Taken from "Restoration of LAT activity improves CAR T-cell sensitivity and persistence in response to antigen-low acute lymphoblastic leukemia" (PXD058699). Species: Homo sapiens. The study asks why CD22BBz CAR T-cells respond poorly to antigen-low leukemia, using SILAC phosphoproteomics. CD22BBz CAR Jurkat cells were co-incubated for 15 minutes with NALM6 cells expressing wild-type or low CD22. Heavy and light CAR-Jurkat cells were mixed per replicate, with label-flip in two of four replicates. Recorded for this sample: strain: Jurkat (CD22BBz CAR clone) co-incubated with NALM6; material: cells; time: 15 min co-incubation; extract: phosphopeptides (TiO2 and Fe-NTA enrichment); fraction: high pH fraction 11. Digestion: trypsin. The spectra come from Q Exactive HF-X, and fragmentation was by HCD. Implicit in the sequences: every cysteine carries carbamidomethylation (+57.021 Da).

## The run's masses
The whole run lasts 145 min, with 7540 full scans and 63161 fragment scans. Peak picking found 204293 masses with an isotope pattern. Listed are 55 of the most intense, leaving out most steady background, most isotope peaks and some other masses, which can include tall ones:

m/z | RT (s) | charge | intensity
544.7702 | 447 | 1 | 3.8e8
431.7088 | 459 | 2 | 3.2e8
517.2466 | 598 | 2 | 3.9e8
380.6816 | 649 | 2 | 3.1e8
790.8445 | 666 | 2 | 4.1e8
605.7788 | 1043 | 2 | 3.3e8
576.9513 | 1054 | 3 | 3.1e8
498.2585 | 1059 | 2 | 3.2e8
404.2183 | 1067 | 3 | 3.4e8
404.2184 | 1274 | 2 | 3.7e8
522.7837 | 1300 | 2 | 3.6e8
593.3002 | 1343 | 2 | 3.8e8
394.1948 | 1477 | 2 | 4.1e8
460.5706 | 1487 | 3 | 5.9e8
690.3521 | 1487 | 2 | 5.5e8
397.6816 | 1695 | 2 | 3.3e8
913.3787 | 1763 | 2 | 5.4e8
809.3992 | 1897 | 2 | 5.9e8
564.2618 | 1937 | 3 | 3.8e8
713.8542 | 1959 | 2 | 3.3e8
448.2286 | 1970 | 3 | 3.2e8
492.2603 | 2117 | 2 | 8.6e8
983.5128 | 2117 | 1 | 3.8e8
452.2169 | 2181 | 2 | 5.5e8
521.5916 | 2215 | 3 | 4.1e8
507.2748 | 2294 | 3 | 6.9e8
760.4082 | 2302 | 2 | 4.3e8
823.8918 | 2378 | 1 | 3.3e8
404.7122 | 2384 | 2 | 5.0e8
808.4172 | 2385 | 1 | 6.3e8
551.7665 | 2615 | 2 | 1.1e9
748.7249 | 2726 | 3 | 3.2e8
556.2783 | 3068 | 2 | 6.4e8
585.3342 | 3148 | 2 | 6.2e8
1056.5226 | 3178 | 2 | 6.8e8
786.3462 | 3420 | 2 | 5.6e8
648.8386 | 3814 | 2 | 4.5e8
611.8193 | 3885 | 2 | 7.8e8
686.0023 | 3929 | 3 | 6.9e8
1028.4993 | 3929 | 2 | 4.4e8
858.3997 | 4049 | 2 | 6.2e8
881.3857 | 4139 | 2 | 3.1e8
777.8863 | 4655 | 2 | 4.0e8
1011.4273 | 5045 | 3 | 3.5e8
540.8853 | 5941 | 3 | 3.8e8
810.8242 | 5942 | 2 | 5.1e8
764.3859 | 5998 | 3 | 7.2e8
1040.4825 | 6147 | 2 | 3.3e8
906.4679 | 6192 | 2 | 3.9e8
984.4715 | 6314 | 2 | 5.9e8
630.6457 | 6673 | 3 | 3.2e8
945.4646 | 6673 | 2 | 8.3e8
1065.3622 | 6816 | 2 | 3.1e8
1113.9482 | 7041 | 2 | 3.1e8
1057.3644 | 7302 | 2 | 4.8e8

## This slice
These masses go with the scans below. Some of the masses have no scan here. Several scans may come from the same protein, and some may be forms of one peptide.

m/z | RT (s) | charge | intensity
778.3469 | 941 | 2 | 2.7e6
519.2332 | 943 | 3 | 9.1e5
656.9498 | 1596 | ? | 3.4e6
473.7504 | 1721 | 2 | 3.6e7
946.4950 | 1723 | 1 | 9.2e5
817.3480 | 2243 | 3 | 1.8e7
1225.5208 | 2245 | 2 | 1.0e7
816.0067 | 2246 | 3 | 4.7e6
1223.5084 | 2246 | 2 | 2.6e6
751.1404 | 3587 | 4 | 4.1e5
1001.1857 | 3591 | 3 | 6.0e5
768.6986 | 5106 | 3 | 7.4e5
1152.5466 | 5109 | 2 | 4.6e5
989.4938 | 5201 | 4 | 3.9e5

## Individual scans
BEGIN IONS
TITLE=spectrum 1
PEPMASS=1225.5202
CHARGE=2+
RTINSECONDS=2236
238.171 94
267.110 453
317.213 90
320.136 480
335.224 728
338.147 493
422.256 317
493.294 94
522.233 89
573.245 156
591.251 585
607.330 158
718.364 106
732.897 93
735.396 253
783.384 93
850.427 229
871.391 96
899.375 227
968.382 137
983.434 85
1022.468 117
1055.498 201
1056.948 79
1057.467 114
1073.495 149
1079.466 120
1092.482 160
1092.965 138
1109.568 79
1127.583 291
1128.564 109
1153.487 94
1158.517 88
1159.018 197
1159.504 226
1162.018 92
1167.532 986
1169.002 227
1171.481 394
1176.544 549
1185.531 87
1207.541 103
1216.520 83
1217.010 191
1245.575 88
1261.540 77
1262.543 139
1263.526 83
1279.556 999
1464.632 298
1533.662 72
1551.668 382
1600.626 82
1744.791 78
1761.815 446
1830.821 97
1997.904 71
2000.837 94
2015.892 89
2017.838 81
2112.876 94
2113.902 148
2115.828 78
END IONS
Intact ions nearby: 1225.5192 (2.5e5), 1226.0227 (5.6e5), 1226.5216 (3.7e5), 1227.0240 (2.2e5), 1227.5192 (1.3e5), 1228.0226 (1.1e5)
Peptide call: HEAPSS(+79.97)PISGQPCGDDQNASPSK(+4.03)
Confidence in the match: 98%
Protein: Nuclear receptor corepressor 1 (NCOR1, O75376)
Fragment ions: y2 at 238.171, b2 at 267.110, y3-H2O at 317.213, b3-H2O at 320.136, y3 at 335.224, b3 at 338.147, y4 at 422.256, y5 at 493.294, b5 at 522.233, b6-H3PO4 at 591.251, y7-NH3 at 718.364, y7 at 735.396, y8 at 850.427, b8 at 899.375, b9-H2O at 968.382, y10 at 1022.468, y20(2+) at 1056.948, b11-H3PO4 at 1073.495, b11 at 1171.481, precursor-H2O(2+) at 1216.520, precursor-NH3(2+) at 1217.010, y12-H2O at 1261.540, y12 at 1279.556, y14 at 1464.632, y15-H2O at 1533.662, y15 at 1551.668, b15 at 1600.626, y17-NH3 at 1744.791, y17 at 1761.815, y18-H3PO4 at 1830.821, b20-H3PO4 at 2017.838, y20 at 2112.876, b20 at 2115.828

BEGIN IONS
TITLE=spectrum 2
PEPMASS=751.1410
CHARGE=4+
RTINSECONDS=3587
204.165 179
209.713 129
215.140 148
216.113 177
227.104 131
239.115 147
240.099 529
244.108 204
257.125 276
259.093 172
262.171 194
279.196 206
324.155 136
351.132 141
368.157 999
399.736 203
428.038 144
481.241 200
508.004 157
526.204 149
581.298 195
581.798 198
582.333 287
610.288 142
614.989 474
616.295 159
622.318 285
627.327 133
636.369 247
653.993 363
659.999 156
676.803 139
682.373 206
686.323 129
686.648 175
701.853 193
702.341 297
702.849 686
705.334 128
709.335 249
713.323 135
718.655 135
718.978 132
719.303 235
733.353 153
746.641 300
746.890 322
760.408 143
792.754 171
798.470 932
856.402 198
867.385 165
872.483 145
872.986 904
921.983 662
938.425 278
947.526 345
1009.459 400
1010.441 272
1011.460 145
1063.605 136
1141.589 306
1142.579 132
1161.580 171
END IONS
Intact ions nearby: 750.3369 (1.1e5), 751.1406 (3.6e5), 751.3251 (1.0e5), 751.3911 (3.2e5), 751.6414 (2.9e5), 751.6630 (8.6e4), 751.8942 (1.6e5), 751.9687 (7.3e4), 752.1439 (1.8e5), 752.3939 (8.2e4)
Peptide call: QQQLEEEAAK(+4.03)PPEPEK(+4.03)PVS(+79.97)PPPVEQK(+4.03)
Confidence in the match: 60%
Protein: Nuclear receptor corepressor 1 (NCOR1, O75376), if the peptide is right
Fragment ions: AK(+4.03) internal at 204.165, PE internal at 227.104, b2-H2O at 239.115, b2-NH3 at 240.099, b2 at 257.125, EE internal at 259.093, y2-NH3 at 262.171, y2 at 279.196, PPE internal at 324.155, b3-NH3 at 368.157, y7(2+) at 399.736, b4-NH3 at 481.241, y10(2+) at 581.298, y10(2+) isotope at 581.798, b5-NH3 at 610.288, y16(3+) at 614.989, PPEPEK(+4.03) internal at 682.373, b13-NH3(2+) at 733.353, precursor-H2O(4+) at 746.641, precursor-NH3(4+) at 746.890, y13(2+) at 760.408, y7 at 798.470, b7-H2O at 867.385, y16-H3PO4(2+) at 872.986, y16(2+) at 921.983, b8-H2O at 938.425, b9-H2O at 1009.459, b9-NH3 at 1010.441, y10-H3PO4 at 1063.605, b10-H2O at 1141.589, b10-NH3 at 1142.579, y10 at 1161.580

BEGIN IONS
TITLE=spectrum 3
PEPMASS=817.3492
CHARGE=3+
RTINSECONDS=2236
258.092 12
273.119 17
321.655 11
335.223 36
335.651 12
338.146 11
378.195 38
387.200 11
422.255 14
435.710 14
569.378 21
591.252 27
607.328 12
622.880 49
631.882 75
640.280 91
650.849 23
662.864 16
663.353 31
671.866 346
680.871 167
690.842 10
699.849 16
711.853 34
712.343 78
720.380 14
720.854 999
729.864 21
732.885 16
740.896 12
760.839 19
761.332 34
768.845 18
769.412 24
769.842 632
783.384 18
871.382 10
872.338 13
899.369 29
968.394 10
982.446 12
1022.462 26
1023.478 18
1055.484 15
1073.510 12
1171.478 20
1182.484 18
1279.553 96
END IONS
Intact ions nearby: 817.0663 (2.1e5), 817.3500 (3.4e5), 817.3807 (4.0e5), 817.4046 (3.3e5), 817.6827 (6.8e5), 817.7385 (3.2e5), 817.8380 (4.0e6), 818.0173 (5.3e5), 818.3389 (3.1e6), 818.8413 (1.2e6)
Same neutral mass as scan 1, at another charge and at about the same time. Recurring here: scan 1's b3, b8, b11, y3, y4, y10 and y12.
Peptide call: HEAPSS(+79.97)PISGQPCGDDQNASPSK(+4.03)
Confidence in the match: 65%
Alternatives: HEAPS(+79.97)SPISGQPCGDDQNASPSK(+4.03), probability 20%
Protein: Nuclear receptor corepressor 1 (NCOR1, O75376)
Fragment ions for the leading candidate: y3 at 335.223, b3 at 338.146, y4 at 422.255, b6-H3PO4 at 591.252, y12(2+) at 640.280, b8 at 899.369, b9-H2O at 968.394, y10 at 1022.462, b11-H3PO4 at 1073.510, b11 at 1171.478, y12 at 1279.553

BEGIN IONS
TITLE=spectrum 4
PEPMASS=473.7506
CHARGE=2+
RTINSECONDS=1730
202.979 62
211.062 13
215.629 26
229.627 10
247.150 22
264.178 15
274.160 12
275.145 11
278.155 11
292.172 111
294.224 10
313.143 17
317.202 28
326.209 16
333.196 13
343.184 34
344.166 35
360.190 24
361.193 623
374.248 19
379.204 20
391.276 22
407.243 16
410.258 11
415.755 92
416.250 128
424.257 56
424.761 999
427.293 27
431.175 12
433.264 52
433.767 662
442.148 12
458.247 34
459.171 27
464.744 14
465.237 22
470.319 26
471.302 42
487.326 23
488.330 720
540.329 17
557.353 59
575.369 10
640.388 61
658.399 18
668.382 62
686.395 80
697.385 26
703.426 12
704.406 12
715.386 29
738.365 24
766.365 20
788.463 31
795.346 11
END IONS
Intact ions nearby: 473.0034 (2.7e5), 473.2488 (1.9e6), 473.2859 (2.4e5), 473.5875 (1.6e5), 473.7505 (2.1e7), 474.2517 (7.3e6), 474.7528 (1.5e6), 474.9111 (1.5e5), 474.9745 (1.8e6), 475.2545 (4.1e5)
Peptide call: R(+6.02)ES(+79.97)PPIR(+6.02)
Confidence in the match: 99%
Protein: Nuclear receptor corepressor 1 (NCOR1, O75376)
Fragment ions: b4-H3PO4(2+) at 229.627, a2 at 264.178, b2-H2O at 274.160, b2-NH3 at 275.145, b5-H3PO4(2+) at 278.155, b2 at 292.172, y2 at 294.224, b3-H3PO4 at 361.193, y3-NH3 at 374.248, y3 at 391.276, precursor-H3PO4(2+) at 424.761, a3 at 431.175, b3-NH3 at 442.148, b4-H3PO4 at 458.247, b3 at 459.171, precursor-H2O(2+) at 464.744, precursor-NH3(2+) at 465.237, y4-H2O at 470.319, y4-NH3 at 471.302, y4 at 488.330, y5-H3PO4 at 557.353, b6-H3PO4 at 668.382, y6-H3PO4 at 686.395, a6 at 738.365, b6 at 766.365

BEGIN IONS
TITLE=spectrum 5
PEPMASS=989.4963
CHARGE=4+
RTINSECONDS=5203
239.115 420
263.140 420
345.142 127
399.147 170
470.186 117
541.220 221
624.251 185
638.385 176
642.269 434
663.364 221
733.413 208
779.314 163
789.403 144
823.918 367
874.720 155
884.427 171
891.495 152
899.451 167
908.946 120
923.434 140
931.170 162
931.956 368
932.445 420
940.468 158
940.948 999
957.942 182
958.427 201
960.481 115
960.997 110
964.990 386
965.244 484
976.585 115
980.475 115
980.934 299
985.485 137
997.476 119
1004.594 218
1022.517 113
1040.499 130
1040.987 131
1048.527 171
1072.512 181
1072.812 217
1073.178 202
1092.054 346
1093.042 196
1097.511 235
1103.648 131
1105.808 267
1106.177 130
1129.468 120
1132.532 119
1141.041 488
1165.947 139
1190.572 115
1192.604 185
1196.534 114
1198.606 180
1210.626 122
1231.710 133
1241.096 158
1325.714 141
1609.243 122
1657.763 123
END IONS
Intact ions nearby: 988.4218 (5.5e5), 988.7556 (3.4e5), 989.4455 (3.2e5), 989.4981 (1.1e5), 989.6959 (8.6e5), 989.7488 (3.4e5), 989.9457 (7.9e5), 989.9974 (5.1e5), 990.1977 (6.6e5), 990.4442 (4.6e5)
Peptide call: S(+79.97)STSPCGTSK(+4.03)SPNR(+6.02)EWEVLQPAPHQVITNLPEGVR(+6.02)
Confidence in the match: 25%
Alternatives: SSTS(+79.97)PCGTSK(+4.03)SPNR(+6.02)EWEVLQPAPHQVITNLPEGVR(+6.02), probability 20%; SSTSPCGTSK(+4.03)S(+79.97)PNR(+6.02)EWEVLQPAPHQVITNLPEGVR(+6.02), probability 5%
Protein: Nuclear receptor corepressor 1 (NCOR1, O75376), if the peptide is right
Fragment ions for the leading candidate: b4-H3PO4 at 345.142, y13(2+) at 733.413, y8 at 891.495, y24(3+) at 931.170, precursor-H3PO4(4+) at 964.990, precursor-H3PO4(4+) isotope at 965.244, y10 at 1103.648, y11 at 1231.710

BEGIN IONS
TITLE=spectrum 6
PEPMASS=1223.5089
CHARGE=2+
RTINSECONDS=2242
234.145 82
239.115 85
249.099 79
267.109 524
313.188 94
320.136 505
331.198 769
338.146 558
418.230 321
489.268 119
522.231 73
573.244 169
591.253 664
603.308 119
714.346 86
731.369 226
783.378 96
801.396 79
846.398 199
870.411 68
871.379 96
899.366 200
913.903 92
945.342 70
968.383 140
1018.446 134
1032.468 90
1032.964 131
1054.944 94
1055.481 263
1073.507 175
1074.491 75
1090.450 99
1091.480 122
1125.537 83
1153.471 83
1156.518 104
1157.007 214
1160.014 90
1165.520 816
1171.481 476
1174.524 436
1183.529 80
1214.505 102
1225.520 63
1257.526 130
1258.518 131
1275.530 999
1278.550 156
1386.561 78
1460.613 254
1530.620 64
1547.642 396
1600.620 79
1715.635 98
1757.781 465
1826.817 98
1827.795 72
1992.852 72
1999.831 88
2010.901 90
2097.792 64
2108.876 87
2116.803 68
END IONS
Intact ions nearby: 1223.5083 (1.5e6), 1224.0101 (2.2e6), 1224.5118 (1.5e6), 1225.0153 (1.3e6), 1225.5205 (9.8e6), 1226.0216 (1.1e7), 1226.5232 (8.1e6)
Against scan 1, this peptide measures about 4.02 Da lighter. The peaks in common include that scan's b2, b3, b5, b8, b11 and b15. Moved by the same mass: that scan's y2 to 234.145, y3 to 331.198, y4 to 418.230, y5 to 489.268, y7 to 731.369.
Peptide call: HEAPSS(+79.97)PISGQPCGDDQNASPSK
Confidence in the match: 99%
Protein: Nuclear receptor corepressor 1 (NCOR1, O75376)
Fragment ions: y2 at 234.145, a2 at 239.115, b2-H2O at 249.099, b2 at 267.109, y3-H2O at 313.188, b3-H2O at 320.136, y3 at 331.198, b3 at 338.146, y4 at 418.230, y5 at 489.268, b5 at 522.231, b6-H3PO4 at 591.253, y6 at 603.308, y7-NH3 at 714.346, y7 at 731.369, b8-H3PO4 at 801.396, y8 at 846.398, b8 at 899.366, y18-H3PO4(2+) at 913.903, b9-H2O at 968.383, y10 at 1018.446, y20(2+) at 1054.944, b11-H3PO4 at 1073.507, y21(2+) at 1090.450, b11-H2O at 1153.471, b11 at 1171.481, precursor-H3PO4(2+) at 1174.524, precursor-H2O(2+) at 1214.505, y12-H2O at 1257.526, y12 at 1275.530, y13-NH3 at 1386.561, y14 at 1460.613, y15-NH3 at 1530.620, y15 at 1547.642, b15 at 1600.620, b16 at 1715.635, y17 at 1757.781, y18-H3PO4 at 1826.817, y20-H3PO4 at 2010.901, b20-H2O at 2097.792, y20 at 2108.876

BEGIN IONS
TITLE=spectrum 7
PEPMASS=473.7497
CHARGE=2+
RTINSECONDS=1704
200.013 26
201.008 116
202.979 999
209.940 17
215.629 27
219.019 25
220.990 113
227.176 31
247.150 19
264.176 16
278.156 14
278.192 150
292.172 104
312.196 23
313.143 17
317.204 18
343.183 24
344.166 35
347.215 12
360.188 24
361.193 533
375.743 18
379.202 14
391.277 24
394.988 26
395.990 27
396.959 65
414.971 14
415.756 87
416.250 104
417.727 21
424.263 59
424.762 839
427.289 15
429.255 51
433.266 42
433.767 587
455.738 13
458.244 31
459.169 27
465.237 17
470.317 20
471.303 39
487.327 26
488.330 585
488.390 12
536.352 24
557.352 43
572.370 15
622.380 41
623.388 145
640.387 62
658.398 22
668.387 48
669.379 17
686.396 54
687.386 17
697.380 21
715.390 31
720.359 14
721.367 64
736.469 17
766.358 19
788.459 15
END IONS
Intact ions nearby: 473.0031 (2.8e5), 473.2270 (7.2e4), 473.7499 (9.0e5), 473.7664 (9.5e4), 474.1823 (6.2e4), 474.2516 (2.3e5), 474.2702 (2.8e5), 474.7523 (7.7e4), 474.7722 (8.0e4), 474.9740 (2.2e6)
Same precursor as scan 4 and at about the same time. Recurring here: that scan's b2, b3, b6, y3 and y4.
Peptide call: R(+6.02)ES(+79.97)PPIR(+6.02)
Confidence in the match: 99%
Protein: Nuclear receptor corepressor 1 (NCOR1, O75376)
Fragment ions: a2 at 264.176, b5-H3PO4(2+) at 278.156, b2 at 292.172, b3-H3PO4 at 361.193, y3 at 391.277, precursor-H3PO4(2+) at 424.762, b4-H3PO4 at 458.244, b3 at 459.169, precursor-NH3(2+) at 465.237, y4-H2O at 470.317, y4-NH3 at 471.303, y4 at 488.330, y5-H3PO4 at 557.352, b6-H3PO4 at 668.387, y6-H3PO4 at 686.396, b6 at 766.358

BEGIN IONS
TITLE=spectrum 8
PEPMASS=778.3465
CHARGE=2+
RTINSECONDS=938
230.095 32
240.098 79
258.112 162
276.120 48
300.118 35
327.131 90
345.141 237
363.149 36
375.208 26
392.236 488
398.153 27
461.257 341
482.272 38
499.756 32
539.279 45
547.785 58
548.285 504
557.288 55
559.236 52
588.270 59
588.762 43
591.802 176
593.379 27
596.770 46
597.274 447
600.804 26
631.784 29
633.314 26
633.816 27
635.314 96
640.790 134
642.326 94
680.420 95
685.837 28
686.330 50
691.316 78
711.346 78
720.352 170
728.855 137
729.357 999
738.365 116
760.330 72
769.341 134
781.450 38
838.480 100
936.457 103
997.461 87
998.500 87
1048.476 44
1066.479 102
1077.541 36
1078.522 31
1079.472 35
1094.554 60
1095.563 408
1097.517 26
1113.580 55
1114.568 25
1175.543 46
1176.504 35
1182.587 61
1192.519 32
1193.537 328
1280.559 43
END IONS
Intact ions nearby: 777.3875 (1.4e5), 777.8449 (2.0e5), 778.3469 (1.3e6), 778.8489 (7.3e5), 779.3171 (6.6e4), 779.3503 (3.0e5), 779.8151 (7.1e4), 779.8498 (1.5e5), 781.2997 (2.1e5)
Peptide call: SSTSPCGTSK(+4.03)S(+79.97)PNR(+6.02)
Confidence in the match: 99%
Protein: Nuclear receptor corepressor 1 (NCOR1, O75376)
Fragment ions: b3-H2O at 258.112, b3 at 276.120, b4-H2O at 345.141, b4 at 363.149, y3-NH3 at 375.208, y3 at 392.236, y4-H3PO4 at 461.257, y9-H3PO4(2+) at 499.756, y10-H3PO4(2+) at 548.285, y4 at 559.236, y10-H2O(2+) at 588.270, y10-NH3(2+) at 588.762, y11-H3PO4(2+) at 591.802, y5-H3PO4 at 593.379, y10(2+) at 597.274, y11-H2O(2+) at 631.784, PCGTSK(+4.03) internal at 635.314, y11(2+) at 640.790, y12-H3PO4(2+) at 642.326, y6-H3PO4 at 680.420, y13-H3PO4(2+) at 685.837, y12(2+) at 691.316, precursor-H3PO4(2+) at 729.357, precursor-H2O(2+) at 769.341, y7-H3PO4 at 781.450, y8-H3PO4 at 838.480, y8 at 936.457, b10 at 997.461, y9-H3PO4 at 998.500, b11-H3PO4 at 1066.479, y9-NH3 at 1079.472, y10-H3PO4 at 1095.563, y10-H2O at 1175.543, y10-NH3 at 1176.504, y11-H3PO4 at 1182.587, y10 at 1193.537, y11 at 1280.559

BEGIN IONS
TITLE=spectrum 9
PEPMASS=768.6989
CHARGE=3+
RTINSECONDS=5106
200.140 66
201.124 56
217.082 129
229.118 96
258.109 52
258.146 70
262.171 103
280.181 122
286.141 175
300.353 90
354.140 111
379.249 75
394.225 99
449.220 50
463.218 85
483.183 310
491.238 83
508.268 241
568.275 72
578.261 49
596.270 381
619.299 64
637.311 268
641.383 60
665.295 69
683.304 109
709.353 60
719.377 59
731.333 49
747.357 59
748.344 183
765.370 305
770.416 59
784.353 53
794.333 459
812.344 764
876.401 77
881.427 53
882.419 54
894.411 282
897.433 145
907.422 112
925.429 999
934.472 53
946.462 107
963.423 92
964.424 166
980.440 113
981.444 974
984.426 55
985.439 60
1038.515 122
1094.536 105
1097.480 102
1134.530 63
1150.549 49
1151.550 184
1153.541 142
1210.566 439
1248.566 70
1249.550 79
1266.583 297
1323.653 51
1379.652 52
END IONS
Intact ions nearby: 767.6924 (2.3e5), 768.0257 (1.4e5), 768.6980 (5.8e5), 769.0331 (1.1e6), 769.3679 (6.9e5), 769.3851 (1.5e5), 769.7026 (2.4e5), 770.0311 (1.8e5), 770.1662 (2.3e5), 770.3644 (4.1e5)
Peptide call: SEHEISEIIDGLSEQENNEK(+4.03)
Confidence in the match: 99%
Protein: Nuclear receptor corepressor 1 (NCOR1, O75376)
Fragment ions: IS internal at 201.124, b2 at 217.082, ID internal at 229.118, EQ internal at 258.109, GLS internal at 258.146, y2-H2O at 262.171, y2 at 280.181, IDG internal at 286.141, b3 at 354.140, y3 at 394.225, b8(2+) at 463.218, b4 at 483.183, y4-NH3 at 491.238, y4 at 508.268, a5 at 568.275, b5-H2O at 578.261, b5 at 596.270, y5-H2O at 619.299, y5 at 637.311, b6-H2O at 665.295, b6 at 683.304, y6-H2O at 747.357, y6-NH3 at 748.344, y6 at 765.370, a7 at 784.353, b7-H2O at 794.333, b7 at 812.344, y7-H2O at 876.401, y7 at 894.411, a8 at 897.433, b8-H2O at 907.422, b8 at 925.429, y8-NH3 at 964.424, y8 at 981.444, b9 at 1038.515, y9 at 1094.536, y10-NH3 at 1134.530, y10 at 1151.550, b10 at 1153.541, b11 at 1210.566, y11-H2O at 1248.566, y11-NH3 at 1249.550, y11 at 1266.583, b12 at 1323.653, y12 at 1379.652

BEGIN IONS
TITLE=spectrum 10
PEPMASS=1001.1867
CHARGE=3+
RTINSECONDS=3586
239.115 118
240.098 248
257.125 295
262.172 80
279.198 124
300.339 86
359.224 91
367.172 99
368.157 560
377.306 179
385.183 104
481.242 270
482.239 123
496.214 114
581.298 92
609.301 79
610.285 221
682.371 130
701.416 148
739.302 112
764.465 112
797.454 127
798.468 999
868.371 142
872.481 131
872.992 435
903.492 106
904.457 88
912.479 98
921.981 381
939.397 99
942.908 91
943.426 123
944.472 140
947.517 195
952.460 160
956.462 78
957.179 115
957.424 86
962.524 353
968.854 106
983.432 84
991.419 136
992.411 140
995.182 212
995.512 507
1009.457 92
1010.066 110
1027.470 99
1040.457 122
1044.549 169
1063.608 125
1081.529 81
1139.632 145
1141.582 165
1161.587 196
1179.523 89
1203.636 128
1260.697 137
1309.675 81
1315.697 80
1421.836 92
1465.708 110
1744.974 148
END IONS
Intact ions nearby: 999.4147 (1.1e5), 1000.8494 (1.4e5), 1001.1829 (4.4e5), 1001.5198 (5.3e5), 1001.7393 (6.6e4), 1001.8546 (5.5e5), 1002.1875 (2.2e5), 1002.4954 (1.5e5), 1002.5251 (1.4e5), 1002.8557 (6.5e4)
Peptide call: QQQLEEEAAK(+4.03)PPEPEK(+4.03)PVS(+79.97)PPPVEQK(+4.03)
Confidence in the match: 90%
Protein: Nuclear receptor corepressor 1 (NCOR1, O75376)
Fragment ions: b2-H2O at 239.115, b2-NH3 at 240.098, b2 at 257.125, y2-NH3 at 262.172, y2 at 279.198, PEK(+4.03) internal at 359.224, b3-H2O at 367.172, b3-NH3 at 368.157, b3 at 385.183, b4-NH3 at 481.242, y10(2+) at 581.298, b5-H2O at 609.301, b5-NH3 at 610.285, PPEPEK(+4.03) internal at 682.371, y6 at 701.416, y7 at 798.468, b7-NH3 at 868.371, y16-H3PO4(2+) at 872.992, y16(2+) at 921.981, precursor-H2O(3+) at 995.182, precursor-NH3(3+) at 995.512, b9-H2O at 1009.457, b9 at 1027.470, y10-H3PO4 at 1063.608, b10-H2O at 1141.582, y10 at 1161.587, y13-H3PO4 at 1421.836, b13-NH3 at 1465.708, y16-H3PO4 at 1744.974

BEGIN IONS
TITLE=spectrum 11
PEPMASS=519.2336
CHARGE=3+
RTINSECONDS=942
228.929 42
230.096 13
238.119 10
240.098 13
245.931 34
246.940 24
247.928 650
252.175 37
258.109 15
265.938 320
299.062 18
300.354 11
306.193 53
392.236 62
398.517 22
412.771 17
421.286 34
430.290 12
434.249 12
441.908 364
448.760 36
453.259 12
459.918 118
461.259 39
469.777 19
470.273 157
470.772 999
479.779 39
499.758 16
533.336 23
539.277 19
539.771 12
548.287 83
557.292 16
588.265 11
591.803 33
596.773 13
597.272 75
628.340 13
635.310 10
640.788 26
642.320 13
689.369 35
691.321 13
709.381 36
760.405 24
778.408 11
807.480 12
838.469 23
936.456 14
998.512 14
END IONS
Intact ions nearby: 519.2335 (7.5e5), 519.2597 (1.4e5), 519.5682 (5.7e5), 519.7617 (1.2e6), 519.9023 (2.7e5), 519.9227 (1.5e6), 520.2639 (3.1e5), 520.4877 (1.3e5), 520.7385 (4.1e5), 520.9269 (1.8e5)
The same neutral mass as scan 8, at another charge and at about the same time. Shared peaks include scan 8's y3, y8, y10(2+), y11(2+) and y12(2+).
Peptide call: SSTSPCGTSK(+4.03)S(+79.97)PNR(+6.02)
Confidence in the match: 70%
Alternatives: SSTSPCGTS(+79.97)K(+4.03)SPNR(+6.02), probability 15%; SSTSPCGT(+79.97)SK(+4.03)SPNR(+6.02), probability 5%
Protein: Nuclear receptor corepressor 1 (NCOR1, O75376)
Fragment ions for the leading candidate: b3-H2O at 258.109, y3 at 392.236, y4-H3PO4 at 461.259, y9-H3PO4(2+) at 499.758, y10-H3PO4(2+) at 548.287, y10-H2O(2+) at 588.265, y11-H3PO4(2+) at 591.803, y10(2+) at 597.272, y11(2+) at 640.788, y12-H3PO4(2+) at 642.320, y12(2+) at 691.321, y8-H3PO4 at 838.469, y8 at 936.456, y9-H3PO4 at 998.512

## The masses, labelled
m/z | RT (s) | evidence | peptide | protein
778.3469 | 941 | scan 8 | SSTSPCGTSK(+4.03)S(+79.97)PNR(+6.02) | NCOR1
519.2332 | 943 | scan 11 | SSTSPCGTSK(+4.03)S(+79.97)PNR(+6.02) (site uncertain) | NCOR1
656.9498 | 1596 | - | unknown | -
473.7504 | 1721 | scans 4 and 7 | R(+6.02)ES(+79.97)PPIR(+6.02) | NCOR1
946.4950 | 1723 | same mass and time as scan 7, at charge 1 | R(+6.02)ES(+79.97)PPIR(+6.02) | NCOR1
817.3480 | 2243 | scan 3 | HEAPSS(+79.97)PISGQPCGDDQNASPSK(+4.03) (site uncertain) | NCOR1
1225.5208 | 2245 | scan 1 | HEAPSS(+79.97)PISGQPCGDDQNASPSK(+4.03) | NCOR1
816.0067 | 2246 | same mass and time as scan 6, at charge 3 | HEAPSS(+79.97)PISGQPCGDDQNASPSK | NCOR1
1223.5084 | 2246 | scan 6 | HEAPSS(+79.97)PISGQPCGDDQNASPSK | NCOR1
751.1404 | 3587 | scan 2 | QQQLEEEAAK(+4.03)PPEPEK(+4.03)PVS(+79.97)PPPVEQK(+4.03) (uncertain) | NCOR1, if the peptide is right
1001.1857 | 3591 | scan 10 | QQQLEEEAAK(+4.03)PPEPEK(+4.03)PVS(+79.97)PPPVEQK(+4.03) | NCOR1
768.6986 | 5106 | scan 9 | SEHEISEIIDGLSEQENNEK(+4.03) | NCOR1
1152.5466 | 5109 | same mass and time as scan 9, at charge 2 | SEHEISEIIDGLSEQENNEK(+4.03) | NCOR1
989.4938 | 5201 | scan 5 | S(+79.97)STSPCGTSK(+4.03)SPNR(+6.02)EWEVLQPAPHQVITNLPEGVR(+6.02) (only a guess) | NCOR1, if the peptide is right

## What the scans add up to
- Scans 1, 3, 4, 6, 7, 8, 9, 10 and 11: 5 peptides of Nuclear receptor corepressor 1 (NCOR1, O75376). These scans cover residues 153-175, 206-231, 376-395, 989-1002 and 1320-1326 of its 2440 residues. Scans 2 and 5 may belong here too.